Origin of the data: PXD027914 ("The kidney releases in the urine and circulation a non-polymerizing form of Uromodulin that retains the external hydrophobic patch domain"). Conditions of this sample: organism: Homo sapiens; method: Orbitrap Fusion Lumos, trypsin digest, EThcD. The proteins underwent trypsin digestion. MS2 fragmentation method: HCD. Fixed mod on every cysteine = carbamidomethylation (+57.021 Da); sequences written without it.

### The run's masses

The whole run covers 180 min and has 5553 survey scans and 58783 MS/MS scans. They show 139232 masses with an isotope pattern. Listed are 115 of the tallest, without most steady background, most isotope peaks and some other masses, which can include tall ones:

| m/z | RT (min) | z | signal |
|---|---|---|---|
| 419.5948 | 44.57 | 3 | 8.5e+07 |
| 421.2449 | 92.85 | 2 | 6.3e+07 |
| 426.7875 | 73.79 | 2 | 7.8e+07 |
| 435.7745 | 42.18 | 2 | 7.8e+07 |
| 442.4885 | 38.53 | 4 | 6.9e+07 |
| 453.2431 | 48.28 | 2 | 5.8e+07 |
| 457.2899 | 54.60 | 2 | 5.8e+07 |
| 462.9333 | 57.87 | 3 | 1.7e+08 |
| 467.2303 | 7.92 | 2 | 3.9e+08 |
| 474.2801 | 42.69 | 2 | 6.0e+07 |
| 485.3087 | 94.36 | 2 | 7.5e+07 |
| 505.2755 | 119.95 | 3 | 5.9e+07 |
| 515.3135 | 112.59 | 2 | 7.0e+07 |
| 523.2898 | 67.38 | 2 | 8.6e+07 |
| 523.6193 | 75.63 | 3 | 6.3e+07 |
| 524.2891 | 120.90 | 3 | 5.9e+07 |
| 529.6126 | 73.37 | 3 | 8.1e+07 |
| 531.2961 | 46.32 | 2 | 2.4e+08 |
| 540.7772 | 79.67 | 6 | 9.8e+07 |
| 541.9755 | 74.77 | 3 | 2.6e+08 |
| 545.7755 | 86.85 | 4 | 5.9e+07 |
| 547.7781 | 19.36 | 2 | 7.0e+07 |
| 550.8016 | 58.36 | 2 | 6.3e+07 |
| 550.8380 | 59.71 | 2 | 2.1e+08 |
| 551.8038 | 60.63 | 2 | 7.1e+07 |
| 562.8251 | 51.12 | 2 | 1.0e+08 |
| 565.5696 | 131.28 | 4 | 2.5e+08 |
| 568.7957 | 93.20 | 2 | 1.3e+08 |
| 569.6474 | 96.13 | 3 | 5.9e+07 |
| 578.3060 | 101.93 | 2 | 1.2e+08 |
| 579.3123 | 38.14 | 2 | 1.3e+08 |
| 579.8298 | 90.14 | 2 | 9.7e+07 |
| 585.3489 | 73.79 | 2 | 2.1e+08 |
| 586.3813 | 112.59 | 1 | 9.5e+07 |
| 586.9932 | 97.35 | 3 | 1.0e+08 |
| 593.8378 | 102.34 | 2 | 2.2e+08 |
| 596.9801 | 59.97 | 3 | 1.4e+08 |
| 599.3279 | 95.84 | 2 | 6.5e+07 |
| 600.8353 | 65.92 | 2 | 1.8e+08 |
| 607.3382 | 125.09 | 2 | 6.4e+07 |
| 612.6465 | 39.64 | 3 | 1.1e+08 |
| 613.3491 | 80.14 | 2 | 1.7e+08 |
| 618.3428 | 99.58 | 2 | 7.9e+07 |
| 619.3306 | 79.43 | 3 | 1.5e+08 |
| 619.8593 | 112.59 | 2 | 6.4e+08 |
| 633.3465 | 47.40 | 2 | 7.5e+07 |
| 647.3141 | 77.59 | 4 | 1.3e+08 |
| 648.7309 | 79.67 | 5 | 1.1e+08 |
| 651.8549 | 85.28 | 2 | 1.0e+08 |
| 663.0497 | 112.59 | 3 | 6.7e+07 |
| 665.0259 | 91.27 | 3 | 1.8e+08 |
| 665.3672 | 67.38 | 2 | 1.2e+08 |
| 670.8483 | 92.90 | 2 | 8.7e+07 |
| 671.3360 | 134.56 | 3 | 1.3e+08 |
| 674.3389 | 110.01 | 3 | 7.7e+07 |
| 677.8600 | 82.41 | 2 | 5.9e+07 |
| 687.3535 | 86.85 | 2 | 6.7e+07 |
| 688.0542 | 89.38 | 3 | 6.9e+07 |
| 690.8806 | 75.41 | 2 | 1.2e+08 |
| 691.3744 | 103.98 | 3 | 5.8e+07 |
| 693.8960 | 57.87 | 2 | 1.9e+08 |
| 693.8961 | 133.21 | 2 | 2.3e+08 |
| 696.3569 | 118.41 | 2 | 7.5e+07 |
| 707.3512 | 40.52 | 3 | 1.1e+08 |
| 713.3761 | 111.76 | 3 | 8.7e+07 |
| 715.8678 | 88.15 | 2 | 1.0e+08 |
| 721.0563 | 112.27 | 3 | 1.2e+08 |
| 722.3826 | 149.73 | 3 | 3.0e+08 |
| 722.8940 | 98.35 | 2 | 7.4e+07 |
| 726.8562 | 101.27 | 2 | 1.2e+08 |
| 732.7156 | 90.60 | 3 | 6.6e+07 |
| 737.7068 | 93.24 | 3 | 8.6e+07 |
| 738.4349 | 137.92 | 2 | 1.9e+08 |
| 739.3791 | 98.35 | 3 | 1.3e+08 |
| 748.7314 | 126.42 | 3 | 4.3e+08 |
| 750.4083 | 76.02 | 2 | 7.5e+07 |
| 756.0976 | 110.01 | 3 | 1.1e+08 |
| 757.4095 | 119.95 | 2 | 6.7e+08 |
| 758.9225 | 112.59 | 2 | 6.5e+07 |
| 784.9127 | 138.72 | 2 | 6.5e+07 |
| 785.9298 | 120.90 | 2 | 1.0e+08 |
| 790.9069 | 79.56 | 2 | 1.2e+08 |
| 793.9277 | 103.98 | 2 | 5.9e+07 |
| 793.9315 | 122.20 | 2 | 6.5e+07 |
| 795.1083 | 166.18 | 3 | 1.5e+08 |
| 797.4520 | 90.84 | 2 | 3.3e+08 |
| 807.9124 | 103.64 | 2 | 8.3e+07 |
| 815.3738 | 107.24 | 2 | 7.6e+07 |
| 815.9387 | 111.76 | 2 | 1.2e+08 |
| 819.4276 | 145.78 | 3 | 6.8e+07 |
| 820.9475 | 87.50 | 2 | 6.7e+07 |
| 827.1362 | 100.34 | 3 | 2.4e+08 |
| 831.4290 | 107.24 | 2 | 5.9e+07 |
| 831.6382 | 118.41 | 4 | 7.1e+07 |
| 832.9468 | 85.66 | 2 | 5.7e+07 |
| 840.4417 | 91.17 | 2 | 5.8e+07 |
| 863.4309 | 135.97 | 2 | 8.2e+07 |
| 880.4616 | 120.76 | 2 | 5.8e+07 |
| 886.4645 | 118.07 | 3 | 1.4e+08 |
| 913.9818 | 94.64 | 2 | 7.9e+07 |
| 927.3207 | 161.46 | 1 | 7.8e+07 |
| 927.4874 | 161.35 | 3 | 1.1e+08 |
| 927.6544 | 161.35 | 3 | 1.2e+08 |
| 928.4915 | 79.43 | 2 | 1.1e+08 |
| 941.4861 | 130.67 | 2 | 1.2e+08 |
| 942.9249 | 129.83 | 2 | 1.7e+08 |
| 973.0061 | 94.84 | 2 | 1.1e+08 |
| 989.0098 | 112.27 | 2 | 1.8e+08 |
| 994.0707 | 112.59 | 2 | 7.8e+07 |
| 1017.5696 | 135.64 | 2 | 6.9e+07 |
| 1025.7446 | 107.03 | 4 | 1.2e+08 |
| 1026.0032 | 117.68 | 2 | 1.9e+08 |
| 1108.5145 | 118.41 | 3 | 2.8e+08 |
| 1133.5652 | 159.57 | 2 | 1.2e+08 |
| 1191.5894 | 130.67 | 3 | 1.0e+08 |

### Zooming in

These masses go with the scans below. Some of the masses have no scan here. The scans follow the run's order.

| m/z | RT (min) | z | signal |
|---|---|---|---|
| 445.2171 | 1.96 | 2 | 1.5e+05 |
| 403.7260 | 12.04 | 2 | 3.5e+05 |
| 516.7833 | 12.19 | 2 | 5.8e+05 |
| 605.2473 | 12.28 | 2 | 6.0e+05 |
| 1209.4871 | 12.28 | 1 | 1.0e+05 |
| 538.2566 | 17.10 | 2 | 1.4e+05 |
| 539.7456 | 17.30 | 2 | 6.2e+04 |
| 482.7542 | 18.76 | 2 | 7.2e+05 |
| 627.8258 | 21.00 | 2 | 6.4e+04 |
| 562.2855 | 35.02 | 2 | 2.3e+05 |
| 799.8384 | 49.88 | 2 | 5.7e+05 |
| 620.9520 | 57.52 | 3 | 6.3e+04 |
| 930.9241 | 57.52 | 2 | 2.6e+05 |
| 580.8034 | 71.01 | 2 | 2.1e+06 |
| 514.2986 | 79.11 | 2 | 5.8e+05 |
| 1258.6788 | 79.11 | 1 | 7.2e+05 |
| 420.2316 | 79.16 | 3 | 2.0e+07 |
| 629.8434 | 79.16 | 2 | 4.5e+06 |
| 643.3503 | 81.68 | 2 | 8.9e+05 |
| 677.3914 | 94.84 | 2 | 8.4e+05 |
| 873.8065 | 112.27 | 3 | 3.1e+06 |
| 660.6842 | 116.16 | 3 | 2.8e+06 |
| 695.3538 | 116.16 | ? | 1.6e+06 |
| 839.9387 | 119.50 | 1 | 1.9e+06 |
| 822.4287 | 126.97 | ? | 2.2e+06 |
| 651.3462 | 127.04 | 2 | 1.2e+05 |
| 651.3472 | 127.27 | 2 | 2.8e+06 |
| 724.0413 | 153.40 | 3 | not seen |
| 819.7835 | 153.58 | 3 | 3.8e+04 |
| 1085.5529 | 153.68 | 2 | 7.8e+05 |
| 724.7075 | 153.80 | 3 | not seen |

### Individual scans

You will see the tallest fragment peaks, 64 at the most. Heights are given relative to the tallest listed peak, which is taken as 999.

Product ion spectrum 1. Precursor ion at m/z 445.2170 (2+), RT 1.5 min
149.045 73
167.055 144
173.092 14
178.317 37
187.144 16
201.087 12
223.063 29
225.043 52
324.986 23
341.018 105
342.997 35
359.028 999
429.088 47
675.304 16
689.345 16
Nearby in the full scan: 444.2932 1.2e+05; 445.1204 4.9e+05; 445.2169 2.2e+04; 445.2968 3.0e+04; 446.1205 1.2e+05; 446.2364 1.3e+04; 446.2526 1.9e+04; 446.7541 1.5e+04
Annotated peaks:
  689.345 y7
  201.087 b2
  173.092 a2
Peptide candidates: {"AEAVEGADK": "toss-up, 60%"}

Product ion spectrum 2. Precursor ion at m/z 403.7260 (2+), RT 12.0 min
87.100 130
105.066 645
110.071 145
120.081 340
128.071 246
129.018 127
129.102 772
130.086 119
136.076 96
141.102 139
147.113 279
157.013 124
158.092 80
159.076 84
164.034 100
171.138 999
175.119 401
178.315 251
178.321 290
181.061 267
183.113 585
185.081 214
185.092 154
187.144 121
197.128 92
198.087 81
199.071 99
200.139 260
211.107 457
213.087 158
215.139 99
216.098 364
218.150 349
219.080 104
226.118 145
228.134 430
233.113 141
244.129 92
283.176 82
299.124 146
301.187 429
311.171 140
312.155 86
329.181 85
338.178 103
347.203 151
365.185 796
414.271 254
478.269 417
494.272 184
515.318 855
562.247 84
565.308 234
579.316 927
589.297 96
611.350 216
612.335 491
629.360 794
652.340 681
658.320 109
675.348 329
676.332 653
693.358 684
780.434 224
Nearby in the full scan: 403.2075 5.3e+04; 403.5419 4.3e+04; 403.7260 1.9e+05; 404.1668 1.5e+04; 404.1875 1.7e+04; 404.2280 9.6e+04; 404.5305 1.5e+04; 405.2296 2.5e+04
Annotated peaks:
  147.113 y1
  218.150 y2
  365.185 y3
  478.269 y4
  579.316 y5
  693.358 y6
  228.134 b2
  329.181 b3
  589.297 b5
  129.102 y1-H2O
  130.086 y1-NH3
  414.271 y4-CH4SO
  515.318 y5-CH4SO
  629.360 y6-CH4SO
  675.348 y6-H2O
  676.332 y6-NH3
  338.178 y6-H2O++
  211.107 b2-NH3
  311.171 b3-H2O
  312.155 b3-NH3
  200.139 a2
  301.187 a3
Peptide candidates: {"LNTLM[+15.9949]AK": "near certain, 99%"}
Probable second peptide in the scan: SQPDKSAFATR (3+, m/z 403.21): y1 175.119, b2 216.098, y3 347.203, y4 494.272, y5 565.308, y6 652.340, y7 780.434

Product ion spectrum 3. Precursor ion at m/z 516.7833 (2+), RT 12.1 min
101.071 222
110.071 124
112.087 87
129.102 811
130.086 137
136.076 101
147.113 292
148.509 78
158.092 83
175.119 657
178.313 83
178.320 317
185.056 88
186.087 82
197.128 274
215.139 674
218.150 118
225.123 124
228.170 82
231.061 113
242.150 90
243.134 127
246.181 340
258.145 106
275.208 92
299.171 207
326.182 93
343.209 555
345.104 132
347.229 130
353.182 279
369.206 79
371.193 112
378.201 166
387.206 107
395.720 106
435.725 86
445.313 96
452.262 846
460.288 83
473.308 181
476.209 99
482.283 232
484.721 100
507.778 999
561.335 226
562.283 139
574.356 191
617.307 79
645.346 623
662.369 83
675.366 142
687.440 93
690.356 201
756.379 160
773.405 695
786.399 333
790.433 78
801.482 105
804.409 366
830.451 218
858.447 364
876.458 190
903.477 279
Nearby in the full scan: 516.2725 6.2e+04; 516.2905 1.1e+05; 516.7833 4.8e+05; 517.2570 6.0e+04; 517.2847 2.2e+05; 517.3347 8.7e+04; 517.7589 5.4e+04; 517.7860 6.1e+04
Annotated peaks:
  175.119 y1
  343.209 y3
  662.369 y5
  790.433 y6
  395.720 y6++
  452.262 y7++
  243.134 b2
  371.193 b3
  690.356 b5
  858.447 b7
  158.092 y1-NH3
  326.182 y3-NH3
  482.283 y4-NH3
  645.346 y5-NH3
  773.405 y6-NH3
  387.206 y6-NH3++
  225.123 b2-H2O
  353.182 b3-H2O
  215.139 a2
  830.451 a7
  507.778 precursor-H2O++
  242.150 internal-IQ
  101.071 Imm-Q
  112.087 Imm-R-NH3
  136.076 Imm-Y
Peptide candidates: {"EIQYRPAR": "very likely, 95%"}

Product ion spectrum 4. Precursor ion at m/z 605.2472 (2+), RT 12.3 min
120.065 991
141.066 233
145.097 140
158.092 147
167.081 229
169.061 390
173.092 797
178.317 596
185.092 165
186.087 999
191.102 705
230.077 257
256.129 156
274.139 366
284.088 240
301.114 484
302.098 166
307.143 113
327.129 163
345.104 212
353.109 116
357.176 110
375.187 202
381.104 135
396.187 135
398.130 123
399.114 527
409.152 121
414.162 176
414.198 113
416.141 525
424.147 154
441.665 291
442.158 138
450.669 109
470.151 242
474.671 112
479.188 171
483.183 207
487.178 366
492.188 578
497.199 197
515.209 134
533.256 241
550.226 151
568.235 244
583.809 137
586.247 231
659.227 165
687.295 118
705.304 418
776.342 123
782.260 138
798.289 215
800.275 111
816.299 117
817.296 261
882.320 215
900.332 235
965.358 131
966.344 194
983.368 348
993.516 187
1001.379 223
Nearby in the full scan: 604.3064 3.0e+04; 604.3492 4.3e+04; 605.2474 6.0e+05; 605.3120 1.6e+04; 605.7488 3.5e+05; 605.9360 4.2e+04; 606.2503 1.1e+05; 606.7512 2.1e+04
Annotated peaks:
  120.065 y1
  191.102 y2
  186.087 b2
  301.114 b3
  416.141 b4
  487.178 b5
  659.227 b7
  817.296 b9
  173.092 y2-H2O
  274.139 y3-H2O
  375.187 y4-H2O
  533.256 y6-H2O
  705.304 y8-H2O
  776.342 y9-H2O
  169.061 b2-NH3
  284.088 b3-NH3
  398.130 b4-H2O
  399.114 b4-NH3
  470.151 b5-NH3
  800.275 b9-NH3
  900.332 b10-H2O
  1001.379 b11-H2O
  158.092 a2
  230.077 internal-ND
  302.098 internal-DDA
  345.104 internal-NDD
Peptide candidates: {"ANDDAGDGTTTAT": "near certain, 99%"}

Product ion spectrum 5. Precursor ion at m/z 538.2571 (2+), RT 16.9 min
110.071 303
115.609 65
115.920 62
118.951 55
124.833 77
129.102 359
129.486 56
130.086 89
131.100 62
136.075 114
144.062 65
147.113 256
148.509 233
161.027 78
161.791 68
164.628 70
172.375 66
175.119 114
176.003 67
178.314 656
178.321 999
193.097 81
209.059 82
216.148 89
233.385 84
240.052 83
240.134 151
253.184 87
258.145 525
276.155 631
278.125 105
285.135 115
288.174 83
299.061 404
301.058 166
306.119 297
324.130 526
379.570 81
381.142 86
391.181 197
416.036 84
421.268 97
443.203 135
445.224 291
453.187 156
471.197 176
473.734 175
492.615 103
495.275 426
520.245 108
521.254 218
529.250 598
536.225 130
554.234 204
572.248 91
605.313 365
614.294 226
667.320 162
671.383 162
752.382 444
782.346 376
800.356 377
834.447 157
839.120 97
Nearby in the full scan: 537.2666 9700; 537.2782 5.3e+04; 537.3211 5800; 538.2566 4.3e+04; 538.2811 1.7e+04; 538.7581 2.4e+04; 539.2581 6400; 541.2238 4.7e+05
Annotated peaks:
  147.113 y1
  276.155 y2
  391.181 y3
  605.313 y5
  752.382 y6
  445.224 y7++
  473.734 y8++
  324.130 b3
  471.197 b4
  572.248 b5
  800.356 b7
  129.102 y1-H2O
  130.086 y1-NH3
  258.145 y2-H2O
  306.119 b3-H2O
  453.187 b4-H2O
  554.234 b5-H2O
  667.320 b6-H2O
  782.346 b7-H2O
  443.203 a4
  529.250 precursor-H2O++
  285.135 internal-HF
  110.071 Imm-H
Peptide candidates: {"EGHFTIDEK": "near certain, 99%"}

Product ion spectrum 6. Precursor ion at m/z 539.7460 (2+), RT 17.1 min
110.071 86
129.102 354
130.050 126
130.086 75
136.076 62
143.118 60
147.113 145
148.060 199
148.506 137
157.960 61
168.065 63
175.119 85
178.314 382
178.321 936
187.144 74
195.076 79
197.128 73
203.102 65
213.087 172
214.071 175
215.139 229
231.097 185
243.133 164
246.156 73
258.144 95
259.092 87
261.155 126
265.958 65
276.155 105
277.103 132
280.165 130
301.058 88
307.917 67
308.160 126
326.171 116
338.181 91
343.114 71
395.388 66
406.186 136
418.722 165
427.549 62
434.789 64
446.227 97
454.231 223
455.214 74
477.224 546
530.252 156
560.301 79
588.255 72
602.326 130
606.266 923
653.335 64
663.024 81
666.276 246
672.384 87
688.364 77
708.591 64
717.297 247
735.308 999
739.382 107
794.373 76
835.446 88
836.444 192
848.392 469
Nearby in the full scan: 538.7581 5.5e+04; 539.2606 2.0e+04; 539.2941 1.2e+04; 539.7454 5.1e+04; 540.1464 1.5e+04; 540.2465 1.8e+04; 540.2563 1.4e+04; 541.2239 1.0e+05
Annotated peaks:
  175.119 y1
  246.156 y2
  406.186 y3
  477.224 y4
  606.266 y5
  735.308 y6
  848.392 y7
  231.097 b2
  588.255 y5-H2O
  717.297 y6-H2O
  213.087 b2-H2O
  326.171 b3-H2O
  455.214 b4-H2O
  203.102 a2
Peptide candidates: {"ETLEEACAR": "very likely, 90%", "ETIEEACAR": "long shot, 10%"}
The sequence fits with Ile and with Leu.

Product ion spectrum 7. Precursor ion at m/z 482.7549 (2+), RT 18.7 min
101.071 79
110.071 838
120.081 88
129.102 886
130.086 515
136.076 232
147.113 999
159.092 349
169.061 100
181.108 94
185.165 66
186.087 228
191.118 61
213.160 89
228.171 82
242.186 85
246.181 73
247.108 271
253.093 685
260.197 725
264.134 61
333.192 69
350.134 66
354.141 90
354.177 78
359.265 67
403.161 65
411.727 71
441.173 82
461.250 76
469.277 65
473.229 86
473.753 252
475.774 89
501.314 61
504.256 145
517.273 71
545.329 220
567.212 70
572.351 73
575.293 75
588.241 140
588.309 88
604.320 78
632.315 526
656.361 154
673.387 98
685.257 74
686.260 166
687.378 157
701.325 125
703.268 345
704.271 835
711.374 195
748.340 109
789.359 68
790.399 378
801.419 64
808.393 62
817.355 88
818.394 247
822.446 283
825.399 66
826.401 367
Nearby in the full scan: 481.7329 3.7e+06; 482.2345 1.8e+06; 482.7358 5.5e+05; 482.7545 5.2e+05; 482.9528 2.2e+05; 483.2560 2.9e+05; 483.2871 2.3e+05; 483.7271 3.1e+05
Annotated peaks:
  147.113 y1
  333.192 y2
  461.250 y4
  808.393 y7
  504.256 b4
  575.293 b5
  632.315 b6
  818.394 b7
  129.102 y1-H2O
  130.086 y1-NH3
  604.320 a6
  790.399 a7
  473.753 precursor-H2O++
  120.081 Imm-F
  159.092 Imm-W
Peptide candidates: {"RFAEAGWK": "near certain, 98%"}
Probable second peptide in the scan: HDTSFDLK (2+, m/z 481.73): b2 253.093, y2 260.197, b3 354.141, b4 441.173, b5 588.241, b6 703.268, y7 825.399

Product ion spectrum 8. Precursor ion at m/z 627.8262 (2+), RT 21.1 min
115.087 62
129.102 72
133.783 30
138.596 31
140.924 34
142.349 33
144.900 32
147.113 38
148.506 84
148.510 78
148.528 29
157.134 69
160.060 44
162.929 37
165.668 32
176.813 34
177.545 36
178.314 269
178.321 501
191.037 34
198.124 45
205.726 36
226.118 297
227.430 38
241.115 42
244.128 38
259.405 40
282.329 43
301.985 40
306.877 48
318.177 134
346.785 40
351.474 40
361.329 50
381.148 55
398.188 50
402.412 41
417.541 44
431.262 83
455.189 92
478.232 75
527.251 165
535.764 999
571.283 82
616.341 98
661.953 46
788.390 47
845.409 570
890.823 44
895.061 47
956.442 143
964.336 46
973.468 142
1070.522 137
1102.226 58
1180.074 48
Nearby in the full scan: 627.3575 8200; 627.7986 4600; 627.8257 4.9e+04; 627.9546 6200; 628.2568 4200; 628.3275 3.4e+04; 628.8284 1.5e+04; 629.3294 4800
Annotated peaks:
  147.113 y1
  318.177 y3
  431.262 y4
  616.341 y6
  788.390 y8
  845.409 y9
  973.468 y10
  1070.522 y11
  535.764 y11++
  571.283 y12++
  129.102 y1-H2O
  244.128 y2-NH3
  956.442 y10-NH3
  478.232 y10-H2O++
  527.251 y11-NH3++
  157.134 a2
  198.124 internal-PQ-CO
  226.118 internal-PQ
  455.189 internal-PQGGD
Peptide candidates: {"LAPQGGDNALGNK": "near certain, 99%"}

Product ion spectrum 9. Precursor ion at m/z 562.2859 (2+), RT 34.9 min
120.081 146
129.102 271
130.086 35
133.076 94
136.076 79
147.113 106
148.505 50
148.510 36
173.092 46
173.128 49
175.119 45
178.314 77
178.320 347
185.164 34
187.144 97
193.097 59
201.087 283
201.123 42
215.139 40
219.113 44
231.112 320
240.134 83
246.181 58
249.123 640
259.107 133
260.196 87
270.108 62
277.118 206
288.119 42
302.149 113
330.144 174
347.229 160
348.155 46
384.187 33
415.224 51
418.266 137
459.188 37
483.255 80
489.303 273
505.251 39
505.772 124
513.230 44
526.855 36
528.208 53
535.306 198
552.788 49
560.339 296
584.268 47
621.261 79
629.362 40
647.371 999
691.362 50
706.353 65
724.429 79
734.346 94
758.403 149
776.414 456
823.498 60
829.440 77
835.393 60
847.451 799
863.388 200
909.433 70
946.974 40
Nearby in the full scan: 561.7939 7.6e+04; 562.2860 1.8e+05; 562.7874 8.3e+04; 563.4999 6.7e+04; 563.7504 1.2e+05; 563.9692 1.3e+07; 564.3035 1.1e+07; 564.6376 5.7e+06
Annotated peaks:
  147.113 y1
  246.181 y2
  347.229 y3
  418.266 y4
  489.303 y5
  560.339 y6
  647.371 y7
  776.414 y8
  847.451 y9
  277.118 b2
  348.155 b3
  129.102 y1-H2O
  130.086 y1-NH3
  629.362 y7-H2O
  758.403 y8-H2O
  829.440 y9-H2O
  415.224 y9-H2O++
  259.107 b2-H2O
  330.144 b3-H2O
  459.188 b4-H2O
  249.123 a2
  173.092 internal-AT
  173.128 internal-TV-CO
  201.087 internal-AE
  201.123 internal-TV
  219.113 internal-FA
  270.108 internal-AES-H2O
  288.119 internal-AES
  120.081 Imm-F
Peptide candidates: {"EFAESAAATVK": "near certain, 99%"}

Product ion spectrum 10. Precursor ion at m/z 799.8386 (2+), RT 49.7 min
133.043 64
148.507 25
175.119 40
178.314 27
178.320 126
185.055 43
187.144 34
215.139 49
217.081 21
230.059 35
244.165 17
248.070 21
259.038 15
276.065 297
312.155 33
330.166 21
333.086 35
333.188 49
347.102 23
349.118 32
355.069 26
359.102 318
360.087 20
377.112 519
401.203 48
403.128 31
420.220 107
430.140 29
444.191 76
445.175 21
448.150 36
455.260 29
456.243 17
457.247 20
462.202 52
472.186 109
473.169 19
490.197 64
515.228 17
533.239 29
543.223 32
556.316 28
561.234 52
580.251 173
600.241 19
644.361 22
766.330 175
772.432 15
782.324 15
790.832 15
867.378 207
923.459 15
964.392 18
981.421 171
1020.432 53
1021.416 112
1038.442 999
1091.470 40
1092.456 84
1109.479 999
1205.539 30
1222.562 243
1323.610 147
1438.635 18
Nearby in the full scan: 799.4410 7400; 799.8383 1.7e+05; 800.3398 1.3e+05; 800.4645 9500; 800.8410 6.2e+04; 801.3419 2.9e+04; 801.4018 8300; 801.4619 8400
Annotated peaks: none made
Peptide candidates: no peptide assigned

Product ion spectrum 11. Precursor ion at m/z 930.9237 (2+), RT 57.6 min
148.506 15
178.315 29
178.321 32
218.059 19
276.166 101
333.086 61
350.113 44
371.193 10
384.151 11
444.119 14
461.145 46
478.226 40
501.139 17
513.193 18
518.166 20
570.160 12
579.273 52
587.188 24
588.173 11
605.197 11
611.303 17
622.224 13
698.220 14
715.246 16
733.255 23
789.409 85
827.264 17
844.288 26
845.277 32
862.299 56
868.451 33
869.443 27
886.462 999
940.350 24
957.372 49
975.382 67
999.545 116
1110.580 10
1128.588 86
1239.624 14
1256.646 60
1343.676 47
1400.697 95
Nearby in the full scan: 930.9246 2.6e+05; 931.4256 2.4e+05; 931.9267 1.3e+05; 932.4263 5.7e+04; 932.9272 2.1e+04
Annotated peaks:
  276.166 y2
  478.226 y4
  579.273 y5
  789.409 y7
  886.462 y8
  999.545 y9
  1128.588 y10
  1256.646 y11
  1343.676 y12
  1400.697 y13
  218.059 b2
  333.086 b3
  461.145 b4
  518.166 b5
  605.197 b6
  733.255 b7
  862.299 b8
  975.382 b9
  868.451 y8-H2O
  869.443 y8-NH3
  1110.580 y10-H2O
  1239.624 y11-NH3
  444.119 b4-NH3
  501.139 b5-NH3
  587.188 b6-H2O
  588.173 b6-NH3
  715.246 b7-H2O
  844.288 b8-H2O
  845.277 b8-NH3
  957.372 b9-H2O
  371.193 internal-QEL
  611.303 internal-PPLTSD
Peptide candidates: {"CGDQGSQELPPLTSDTR": "near certain, 99%"}

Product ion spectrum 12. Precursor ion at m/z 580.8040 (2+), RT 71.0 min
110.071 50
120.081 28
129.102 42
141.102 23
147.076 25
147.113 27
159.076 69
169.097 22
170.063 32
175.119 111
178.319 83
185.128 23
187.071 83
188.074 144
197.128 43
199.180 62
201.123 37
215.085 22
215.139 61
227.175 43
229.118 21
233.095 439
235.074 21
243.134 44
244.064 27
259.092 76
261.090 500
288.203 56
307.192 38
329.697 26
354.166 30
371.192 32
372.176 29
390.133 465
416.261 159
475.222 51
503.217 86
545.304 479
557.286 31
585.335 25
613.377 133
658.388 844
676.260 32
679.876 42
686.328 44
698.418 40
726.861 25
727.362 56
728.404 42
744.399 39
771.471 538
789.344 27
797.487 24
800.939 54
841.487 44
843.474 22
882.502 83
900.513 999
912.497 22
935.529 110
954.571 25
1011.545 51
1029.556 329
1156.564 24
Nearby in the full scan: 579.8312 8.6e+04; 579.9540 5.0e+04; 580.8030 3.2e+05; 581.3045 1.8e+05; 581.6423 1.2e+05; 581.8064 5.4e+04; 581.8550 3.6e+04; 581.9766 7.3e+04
Annotated peaks:
  175.119 y1
  288.203 y2
  416.261 y3
  545.304 y4
  658.388 y5
  329.697 y5++
  771.471 y6
  900.513 y7
  1029.556 y8
  261.090 b2
  390.133 b3
  503.217 b4
  882.502 y7-H2O
  1011.545 y8-H2O
  233.095 a2
  475.222 a4
  199.180 internal-II-CO
  215.139 internal-EI-CO
  227.175 internal-II
  243.134 internal-EI
  259.092 internal-EE
  354.166 internal-EEI-H2O
  371.192 internal-IEQ
  372.176 internal-EEI
Peptide candidates: {"MEEIIEQLR": "near certain, 99%"}

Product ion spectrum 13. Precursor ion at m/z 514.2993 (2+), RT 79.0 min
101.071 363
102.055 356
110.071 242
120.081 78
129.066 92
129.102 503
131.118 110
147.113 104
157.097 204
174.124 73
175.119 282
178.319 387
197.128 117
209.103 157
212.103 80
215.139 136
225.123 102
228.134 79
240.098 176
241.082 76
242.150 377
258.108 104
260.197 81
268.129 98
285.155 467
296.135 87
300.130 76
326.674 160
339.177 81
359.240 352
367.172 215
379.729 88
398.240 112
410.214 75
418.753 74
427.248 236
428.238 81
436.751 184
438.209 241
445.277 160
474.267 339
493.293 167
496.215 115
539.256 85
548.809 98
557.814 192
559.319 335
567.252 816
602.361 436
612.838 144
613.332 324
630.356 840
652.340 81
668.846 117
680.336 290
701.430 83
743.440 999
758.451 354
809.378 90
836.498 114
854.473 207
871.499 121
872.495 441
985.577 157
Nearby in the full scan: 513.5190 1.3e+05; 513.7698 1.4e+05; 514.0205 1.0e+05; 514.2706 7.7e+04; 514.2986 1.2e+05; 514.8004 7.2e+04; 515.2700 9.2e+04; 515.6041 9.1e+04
Annotated peaks:
  175.119 y1
  630.356 y5
  743.440 y6
  228.134 b2
  285.155 b3
  398.240 b4
  613.332 y5-NH3
  268.129 b3-NH3
  101.071 a1
Peptide candidates: {"QVGLLDNLR": "toss-up, 40%"}
Probable second peptide in the scan: ASAHAEIEQELNGVKDALR (4+, m/z 513.52): y3 359.240, b4 367.172, b5 438.209, y4 474.267, b6 567.252, y5 602.361, b7 680.336, y6 701.430, y7 758.451, b8 809.378, y8 872.495, y9 985.577

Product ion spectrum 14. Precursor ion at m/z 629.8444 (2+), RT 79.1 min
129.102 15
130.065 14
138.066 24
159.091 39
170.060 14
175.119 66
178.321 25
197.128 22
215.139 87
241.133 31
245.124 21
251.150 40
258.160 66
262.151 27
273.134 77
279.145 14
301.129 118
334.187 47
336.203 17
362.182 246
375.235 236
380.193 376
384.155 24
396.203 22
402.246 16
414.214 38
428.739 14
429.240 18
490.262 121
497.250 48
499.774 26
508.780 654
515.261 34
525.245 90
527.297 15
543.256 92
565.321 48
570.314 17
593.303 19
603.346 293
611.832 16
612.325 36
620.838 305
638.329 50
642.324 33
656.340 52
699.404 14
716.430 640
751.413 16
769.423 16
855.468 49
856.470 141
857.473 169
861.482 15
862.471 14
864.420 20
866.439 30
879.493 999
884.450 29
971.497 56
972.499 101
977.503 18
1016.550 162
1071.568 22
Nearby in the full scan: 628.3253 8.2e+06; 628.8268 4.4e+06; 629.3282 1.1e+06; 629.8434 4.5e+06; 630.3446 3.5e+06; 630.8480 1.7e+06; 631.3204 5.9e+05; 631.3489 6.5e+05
Annotated peaks:
  175.119 y1
  262.151 y2
  375.235 y3
  490.262 y4
  603.346 y5
  716.430 y6
  879.493 y7
  1016.550 y8
  508.780 y8++
  565.321 y9++
  380.193 b3
  543.256 b4
  656.340 b5
  769.423 b6
  884.450 b7
  245.124 y2-NH3
  699.404 y6-NH3
  861.482 y7-H2O
  862.471 y7-NH3
  499.774 y8-H2O++
  362.182 b3-H2O
  525.245 b4-H2O
  638.329 b5-H2O
  751.413 b6-H2O
  866.439 b7-H2O
  215.139 a2
  515.261 a4
  620.838 precursor-H2O++
  251.150 internal-LH
  273.134 internal-HY-CO
  301.129 internal-HY
  414.214 internal-LHY
  527.297 internal-LHYL
Peptide candidates: {"ELHYLLDLSR": "near certain, 99%"}

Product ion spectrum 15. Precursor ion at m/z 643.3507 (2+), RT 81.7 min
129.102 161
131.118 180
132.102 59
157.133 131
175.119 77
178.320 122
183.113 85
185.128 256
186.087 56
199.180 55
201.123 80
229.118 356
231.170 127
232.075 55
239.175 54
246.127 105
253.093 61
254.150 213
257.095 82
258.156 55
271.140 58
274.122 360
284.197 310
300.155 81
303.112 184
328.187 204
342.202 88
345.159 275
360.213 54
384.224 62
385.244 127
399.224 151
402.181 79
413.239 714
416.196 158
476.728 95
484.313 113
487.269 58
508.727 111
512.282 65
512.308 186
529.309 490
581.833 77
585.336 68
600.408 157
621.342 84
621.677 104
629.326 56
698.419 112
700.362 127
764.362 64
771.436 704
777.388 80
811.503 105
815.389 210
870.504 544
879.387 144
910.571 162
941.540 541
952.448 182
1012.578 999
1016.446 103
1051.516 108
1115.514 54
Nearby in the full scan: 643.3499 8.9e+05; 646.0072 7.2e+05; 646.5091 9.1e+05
Annotated peaks:
  175.119 y1
  529.309 y5
  771.436 y7
  870.504 y8
  941.540 y9
  1012.578 y10
  274.122 b2
  345.159 b3
  416.196 b4
  512.282 y5-NH3
  246.127 a2
  300.155 internal-AVE
  303.112 internal-CAA
  342.202 internal-VEI
  402.181 internal-CAAV
  413.239 internal-AVEI
Peptide candidates: {"LCAAVEIPSGLR": "near certain, 99%"}

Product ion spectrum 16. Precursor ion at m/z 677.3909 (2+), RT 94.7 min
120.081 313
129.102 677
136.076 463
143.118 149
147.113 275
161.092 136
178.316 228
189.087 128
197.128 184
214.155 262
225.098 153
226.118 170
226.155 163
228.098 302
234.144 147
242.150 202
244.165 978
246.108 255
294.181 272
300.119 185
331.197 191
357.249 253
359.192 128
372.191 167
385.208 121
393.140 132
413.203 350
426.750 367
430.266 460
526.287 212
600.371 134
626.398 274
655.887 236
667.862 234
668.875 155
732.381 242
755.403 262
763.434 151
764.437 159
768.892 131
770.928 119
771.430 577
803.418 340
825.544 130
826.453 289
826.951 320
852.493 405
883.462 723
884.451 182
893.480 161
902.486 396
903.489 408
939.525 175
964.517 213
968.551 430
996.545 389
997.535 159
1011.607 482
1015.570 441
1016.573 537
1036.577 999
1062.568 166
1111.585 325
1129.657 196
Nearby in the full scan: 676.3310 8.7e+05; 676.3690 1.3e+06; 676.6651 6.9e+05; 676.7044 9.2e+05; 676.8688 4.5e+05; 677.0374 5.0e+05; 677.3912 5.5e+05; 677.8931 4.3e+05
Annotated peaks:
  147.113 y1
  244.165 y2
  357.249 y3
  825.544 y7
  1011.607 y9
  755.403 b7
  884.451 b8
  997.535 b9
  129.102 y1-H2O
  226.155 y2-H2O
  668.875 precursor-NH3++
Peptide candidates: {"[+43.0058]-GNKGELLEILPK": "likely, 65%", "GNK[+43.0058]GELLEILPK": "long shot, 5%"}
Too few site-determining ions to place the modification firmly.

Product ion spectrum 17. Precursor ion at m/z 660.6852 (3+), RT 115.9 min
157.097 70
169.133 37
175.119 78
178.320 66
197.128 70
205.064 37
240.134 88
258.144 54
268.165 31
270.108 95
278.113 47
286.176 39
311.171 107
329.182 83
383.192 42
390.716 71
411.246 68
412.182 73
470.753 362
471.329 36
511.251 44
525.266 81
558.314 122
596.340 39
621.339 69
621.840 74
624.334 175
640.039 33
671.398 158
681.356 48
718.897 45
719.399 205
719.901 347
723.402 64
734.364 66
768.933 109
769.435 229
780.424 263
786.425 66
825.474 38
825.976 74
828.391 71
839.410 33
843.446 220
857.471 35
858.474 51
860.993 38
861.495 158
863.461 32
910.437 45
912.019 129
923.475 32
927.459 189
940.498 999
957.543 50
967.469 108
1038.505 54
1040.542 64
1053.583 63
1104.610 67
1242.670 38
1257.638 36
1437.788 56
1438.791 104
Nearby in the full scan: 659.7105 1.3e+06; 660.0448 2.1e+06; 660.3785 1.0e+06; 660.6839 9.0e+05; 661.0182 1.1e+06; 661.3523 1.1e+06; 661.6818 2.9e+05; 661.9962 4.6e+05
Annotated peaks:
  175.119 y1
  411.246 y3
  558.314 y4
  671.398 y5
  786.425 y6
  843.446 y7
  940.498 y8
  470.753 y8++
  1053.583 y9
  1257.638 y11
  197.128 b2
  268.165 b3
  511.251 b5
  624.334 b6
  723.402 b7
  780.424 b8
  927.459 b9
  1040.542 b10
  923.475 y8-NH3
  863.461 b9-CH4SO
  910.437 b9-NH3
  169.133 a2
  596.340 a6
  157.097 internal-VG
  205.064 internal-GM[+15.9949]
  270.108 internal-PGD
  383.192 internal-LPGD
  412.182 internal-PANE
  525.266 internal-PANEI
Peptide candidates: {"VPANEIVGM[+15.9949]LPGDLFVHR": "near certain, 98%"}

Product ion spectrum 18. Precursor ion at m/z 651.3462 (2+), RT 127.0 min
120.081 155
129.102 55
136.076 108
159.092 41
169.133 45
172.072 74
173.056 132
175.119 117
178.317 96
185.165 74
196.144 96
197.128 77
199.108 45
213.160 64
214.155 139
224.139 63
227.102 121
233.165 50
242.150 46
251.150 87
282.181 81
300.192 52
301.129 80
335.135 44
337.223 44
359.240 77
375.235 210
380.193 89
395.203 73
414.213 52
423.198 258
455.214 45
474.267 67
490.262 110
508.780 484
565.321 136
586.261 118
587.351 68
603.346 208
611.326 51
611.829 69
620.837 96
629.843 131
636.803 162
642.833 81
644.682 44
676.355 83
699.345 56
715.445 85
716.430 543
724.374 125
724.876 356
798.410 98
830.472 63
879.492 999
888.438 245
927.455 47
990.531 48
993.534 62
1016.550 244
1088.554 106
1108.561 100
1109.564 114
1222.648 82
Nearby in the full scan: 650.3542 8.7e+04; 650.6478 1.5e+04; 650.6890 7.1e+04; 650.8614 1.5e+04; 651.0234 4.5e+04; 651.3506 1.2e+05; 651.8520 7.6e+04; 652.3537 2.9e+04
Compared with scan 14, the neutral mass is about 43.00 Da heavier. Shared peaks include that scan's y3, y4, y5, y6, y7, y8, y8++ and y9++. Moved by the same mass: scan 14's b3 to 423.198, b4 to 586.261, b5 to 699.345, b7 to 927.455.
Annotated peaks:
  175.119 y1
  375.235 y3
  490.262 y4
  603.346 y5
  716.430 y6
  879.492 y7
  1016.550 y8
  508.780 y8++
  565.321 y9++
  173.056 b1
  423.198 b3
  586.261 b4
  699.345 b5
  927.455 b7
  1109.564 b9-H2O
  395.203 a3
  642.833 precursor-NH3++
  251.150 internal-LH
  301.129 internal-HY
  414.213 internal-LHY
  136.076 Imm-Y
Peptide candidates: {"[+43.0058]-ELHYLLDLSR": "very likely, 90%"}

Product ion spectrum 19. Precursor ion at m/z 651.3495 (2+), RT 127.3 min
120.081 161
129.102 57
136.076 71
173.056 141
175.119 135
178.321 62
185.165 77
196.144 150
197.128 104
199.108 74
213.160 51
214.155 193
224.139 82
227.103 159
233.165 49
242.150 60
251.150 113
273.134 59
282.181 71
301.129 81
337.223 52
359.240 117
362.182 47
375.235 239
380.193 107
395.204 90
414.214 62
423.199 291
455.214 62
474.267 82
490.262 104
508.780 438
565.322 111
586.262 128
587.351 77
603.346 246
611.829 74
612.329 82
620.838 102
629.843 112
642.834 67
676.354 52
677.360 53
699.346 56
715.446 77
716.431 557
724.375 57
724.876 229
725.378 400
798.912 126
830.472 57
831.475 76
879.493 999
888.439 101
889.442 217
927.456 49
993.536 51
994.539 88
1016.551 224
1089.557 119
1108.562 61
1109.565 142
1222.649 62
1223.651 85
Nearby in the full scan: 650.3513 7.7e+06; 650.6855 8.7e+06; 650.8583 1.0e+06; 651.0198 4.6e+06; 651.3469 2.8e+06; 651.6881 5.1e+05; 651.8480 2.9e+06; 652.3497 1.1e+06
The same precursor as scan 18 and at about the same time. Shared peaks include scan 18's y3, y4, y5, y6, y7, y8, y8++ and y9++.
Annotated peaks:
  175.119 y1
  375.235 y3
  490.262 y4
  603.346 y5
  716.431 y6
  879.493 y7
  1016.551 y8
  508.780 y8++
  565.322 y9++
  173.056 b1
  423.199 b3
  586.262 b4
  699.346 b5
  927.456 b7
  1109.565 b9-H2O
  395.204 a3
  642.834 precursor-NH3++
  251.150 internal-LH
  273.134 internal-HY-CO
  301.129 internal-HY
  414.214 internal-LHY
  136.076 Imm-Y
Peptide candidates: {"[+43.0058]-ELHYLLDLSR": "very likely, 90%"}

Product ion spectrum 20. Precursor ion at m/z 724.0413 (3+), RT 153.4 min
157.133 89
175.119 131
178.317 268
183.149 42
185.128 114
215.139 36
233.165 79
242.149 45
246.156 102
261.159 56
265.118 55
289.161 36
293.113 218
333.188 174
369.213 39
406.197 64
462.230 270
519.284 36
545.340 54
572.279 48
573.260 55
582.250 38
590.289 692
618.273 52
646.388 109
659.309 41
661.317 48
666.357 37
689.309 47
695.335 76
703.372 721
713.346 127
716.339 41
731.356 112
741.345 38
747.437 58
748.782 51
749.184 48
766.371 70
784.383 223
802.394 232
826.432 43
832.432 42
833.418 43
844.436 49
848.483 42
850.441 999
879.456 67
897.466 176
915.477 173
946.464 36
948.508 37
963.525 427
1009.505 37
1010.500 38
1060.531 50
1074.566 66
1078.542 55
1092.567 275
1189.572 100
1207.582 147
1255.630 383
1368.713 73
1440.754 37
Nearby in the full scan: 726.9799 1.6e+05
Annotated peaks:
  175.119 y1
  246.156 y2
  333.188 y3
  462.230 y4
  590.289 y5
  703.372 y6
  850.441 y7
  963.525 y8
  1092.567 y9
  1255.630 y10
  1368.713 y11
  185.128 b2
  731.356 b8
  802.394 b9
  915.477 b10
  1078.542 b11
  1207.582 b12
  572.279 y5-H2O
  573.260 y5-NH3
  832.432 y7-H2O
  833.418 y7-NH3
  1074.566 y9-H2O
  369.213 b4-H2O
  713.346 b8-H2O
  784.383 b9-H2O
  897.466 b10-H2O
  1060.531 b11-H2O
  1189.572 b12-H2O
  157.133 a2
  233.165 internal-LF-CO
  242.149 internal-LQ
  261.159 internal-LF
  265.118 internal-YE-CO
  293.113 internal-YE
  406.197 internal-IYE
  519.284 internal-IYEL
Peptide candidates: {"LATTSADAAIYELFLQESAR": "near certain, 99%"}

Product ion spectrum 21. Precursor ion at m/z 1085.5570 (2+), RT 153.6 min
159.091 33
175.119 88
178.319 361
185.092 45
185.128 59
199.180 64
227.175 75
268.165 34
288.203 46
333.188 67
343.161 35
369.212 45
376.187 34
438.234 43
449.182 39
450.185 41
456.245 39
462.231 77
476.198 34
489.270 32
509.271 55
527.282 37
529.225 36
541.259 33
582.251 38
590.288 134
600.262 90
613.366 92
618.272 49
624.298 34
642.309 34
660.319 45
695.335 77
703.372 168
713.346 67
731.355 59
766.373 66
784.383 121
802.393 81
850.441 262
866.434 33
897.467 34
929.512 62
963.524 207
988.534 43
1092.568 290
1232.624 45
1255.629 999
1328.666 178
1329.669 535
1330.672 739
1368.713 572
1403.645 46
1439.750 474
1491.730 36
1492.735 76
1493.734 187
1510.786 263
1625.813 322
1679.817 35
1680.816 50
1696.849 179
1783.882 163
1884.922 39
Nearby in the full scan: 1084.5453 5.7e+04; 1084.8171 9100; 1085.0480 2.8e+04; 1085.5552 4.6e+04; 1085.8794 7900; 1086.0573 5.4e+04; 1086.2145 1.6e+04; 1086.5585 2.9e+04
Same neutral mass as scan 20, in a different charge state and at about the same time. Recurring here: that scan's y4, y5, y6, y7, y8, y9, y10 and y11.
Annotated peaks:
  175.119 y1
  333.188 y3
  462.231 y4
  590.288 y5
  703.372 y6
  850.441 y7
  963.524 y8
  1092.568 y9
  1255.629 y10
  1368.713 y11
  1439.750 y12
  1510.786 y13
  1625.813 y14
  1696.849 y15
  1783.882 y16
  1884.922 y17
  185.128 b2
  660.319 b7
  731.355 b8
  802.393 b9
  1679.817 y15-NH3
  268.165 b3-H2O
  369.212 b4-H2O
  456.245 b5-H2O
  527.282 b6-H2O
  642.309 b7-H2O
  713.346 b8-H2O
  784.383 b9-H2O
  897.467 b10-H2O
  1680.816 y15-NH3 13C
Peptide candidates: {"LATTSADAAIYELFLQESAR": "near certain, 99%"}

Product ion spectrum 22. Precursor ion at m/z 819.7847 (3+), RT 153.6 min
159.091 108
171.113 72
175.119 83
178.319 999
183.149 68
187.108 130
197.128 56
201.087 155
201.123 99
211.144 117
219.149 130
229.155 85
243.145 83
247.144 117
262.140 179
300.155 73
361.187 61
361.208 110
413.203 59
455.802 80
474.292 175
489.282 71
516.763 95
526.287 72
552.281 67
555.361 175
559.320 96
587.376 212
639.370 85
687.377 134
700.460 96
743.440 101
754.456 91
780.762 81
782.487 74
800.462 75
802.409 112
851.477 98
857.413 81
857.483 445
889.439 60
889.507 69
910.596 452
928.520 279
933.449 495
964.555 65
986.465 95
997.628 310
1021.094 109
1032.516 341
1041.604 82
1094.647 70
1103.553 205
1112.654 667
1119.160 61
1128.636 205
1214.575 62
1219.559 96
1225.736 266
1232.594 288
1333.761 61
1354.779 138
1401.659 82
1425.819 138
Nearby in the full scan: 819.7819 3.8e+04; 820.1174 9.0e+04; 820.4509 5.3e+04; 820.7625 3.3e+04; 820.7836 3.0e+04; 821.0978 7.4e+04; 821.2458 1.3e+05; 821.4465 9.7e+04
Annotated peaks:
  262.140 y2
  361.208 y3
  474.292 y4
  587.376 y5
  700.460 y6
  910.596 y8
  455.802 y8++
  997.628 y9
  1112.654 y10
  1225.736 y11
  1354.779 y12
  1425.819 y13
  247.144 b2
  361.187 b3
  489.282 b4
  802.409 b7
  933.449 b8
  1032.516 b9
  516.763 b9++
  1103.553 b10
  552.281 b10++
  1232.594 b11
  1094.647 y10-H2O
  219.149 a2
  171.113 internal-VA
  183.149 internal-PL-CO
  201.087 internal-AE
  211.144 internal-PL
  243.145 internal-NK
  300.155 internal-VAE
  413.203 internal-LDSP
Peptide candidates: {"FVNKPDTMVAELDSPLILLVDK": "near certain, 99%"}

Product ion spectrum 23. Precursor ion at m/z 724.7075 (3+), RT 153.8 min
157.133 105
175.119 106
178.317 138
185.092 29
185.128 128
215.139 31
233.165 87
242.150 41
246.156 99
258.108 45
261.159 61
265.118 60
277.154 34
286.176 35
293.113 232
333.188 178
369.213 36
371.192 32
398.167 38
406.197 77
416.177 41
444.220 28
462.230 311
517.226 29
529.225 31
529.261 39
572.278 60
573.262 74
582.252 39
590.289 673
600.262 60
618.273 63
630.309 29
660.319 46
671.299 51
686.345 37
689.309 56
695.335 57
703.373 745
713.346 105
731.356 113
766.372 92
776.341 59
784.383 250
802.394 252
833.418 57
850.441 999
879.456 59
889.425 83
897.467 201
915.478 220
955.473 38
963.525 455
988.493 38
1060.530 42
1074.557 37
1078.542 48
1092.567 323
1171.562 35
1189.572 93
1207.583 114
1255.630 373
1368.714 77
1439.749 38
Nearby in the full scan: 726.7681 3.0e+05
Annotated peaks:
  175.119 y1
  246.156 y2
  333.188 y3
  462.230 y4
  590.289 y5
  703.373 y6
  850.441 y7
  963.525 y8
  1092.567 y9
  1255.630 y10
  1368.714 y11
  1439.749 y12
  185.128 b2
  286.176 b3
  660.319 b7
  731.356 b8
  802.394 b9
  915.478 b10
  1078.542 b11
  1207.583 b12
  444.220 y4-H2O
  572.278 y5-H2O
  573.262 y5-NH3
  686.345 y6-NH3
  833.418 y7-NH3
  1074.557 y9-H2O
  369.213 b4-H2O
  713.346 b8-H2O
  784.383 b9-H2O
  897.467 b10-H2O
  1060.530 b11-H2O
  1189.572 b12-H2O
  157.133 a2
  233.165 internal-LF-CO
  242.150 internal-LQ
  258.108 internal-QE
  261.159 internal-LF
  265.118 internal-YE-CO
  277.154 internal-IY
  293.113 internal-YE
  371.192 internal-LQE
  406.197 internal-IYE
  416.177 internal-QESA
Peptide candidates: {"LATTSADAAIYELFLQESAR selected as M+2": "near certain, 99%"}

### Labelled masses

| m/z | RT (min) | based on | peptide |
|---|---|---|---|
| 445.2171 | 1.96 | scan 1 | AEAVEGADK (uncertain) |
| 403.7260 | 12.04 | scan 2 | LNTLM[+15.9949]AK |
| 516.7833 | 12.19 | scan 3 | EIQYRPAR |
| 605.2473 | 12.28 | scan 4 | ANDDAGDGTTTAT |
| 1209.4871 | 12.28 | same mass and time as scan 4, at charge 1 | ANDDAGDGTTTAT |
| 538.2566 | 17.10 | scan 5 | EGHFTIDEK |
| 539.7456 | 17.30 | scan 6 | ETLEEACAR |
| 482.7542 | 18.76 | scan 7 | RFAEAGWK |
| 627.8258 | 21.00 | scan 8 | LAPQGGDNALGNK |
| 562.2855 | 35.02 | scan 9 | EFAESAAATVK |
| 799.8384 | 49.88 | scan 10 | unknown |
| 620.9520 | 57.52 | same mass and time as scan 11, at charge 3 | CGDQGSQELPPLTSDTR |
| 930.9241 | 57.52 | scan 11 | CGDQGSQELPPLTSDTR |
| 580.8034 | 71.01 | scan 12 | MEEIIEQLR |
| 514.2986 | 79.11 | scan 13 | QVGLLDNLR (only a guess) |
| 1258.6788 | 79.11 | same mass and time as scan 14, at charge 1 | ELHYLLDLSR |
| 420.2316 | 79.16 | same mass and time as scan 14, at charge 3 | ELHYLLDLSR |
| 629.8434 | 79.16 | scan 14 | ELHYLLDLSR |
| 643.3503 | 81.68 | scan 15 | LCAAVEIPSGLR |
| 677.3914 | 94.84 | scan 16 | [+43.0058]-GNKGELLEILPK (uncertain) |
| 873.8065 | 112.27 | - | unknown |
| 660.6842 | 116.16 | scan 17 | VPANEIVGM[+15.9949]LPGDLFVHR |
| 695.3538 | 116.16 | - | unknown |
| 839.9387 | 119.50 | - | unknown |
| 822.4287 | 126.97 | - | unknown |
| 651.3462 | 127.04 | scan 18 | [+43.0058]-ELHYLLDLSR |
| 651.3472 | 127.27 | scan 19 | [+43.0058]-ELHYLLDLSR |
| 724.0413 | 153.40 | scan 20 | LATTSADAAIYELFLQESAR |
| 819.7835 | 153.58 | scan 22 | FVNKPDTMVAELDSPLILLVDK |
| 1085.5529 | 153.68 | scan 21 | LATTSADAAIYELFLQESAR |
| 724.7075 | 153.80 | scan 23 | LATTSADAAIYELFLQESAR selected as M+2 |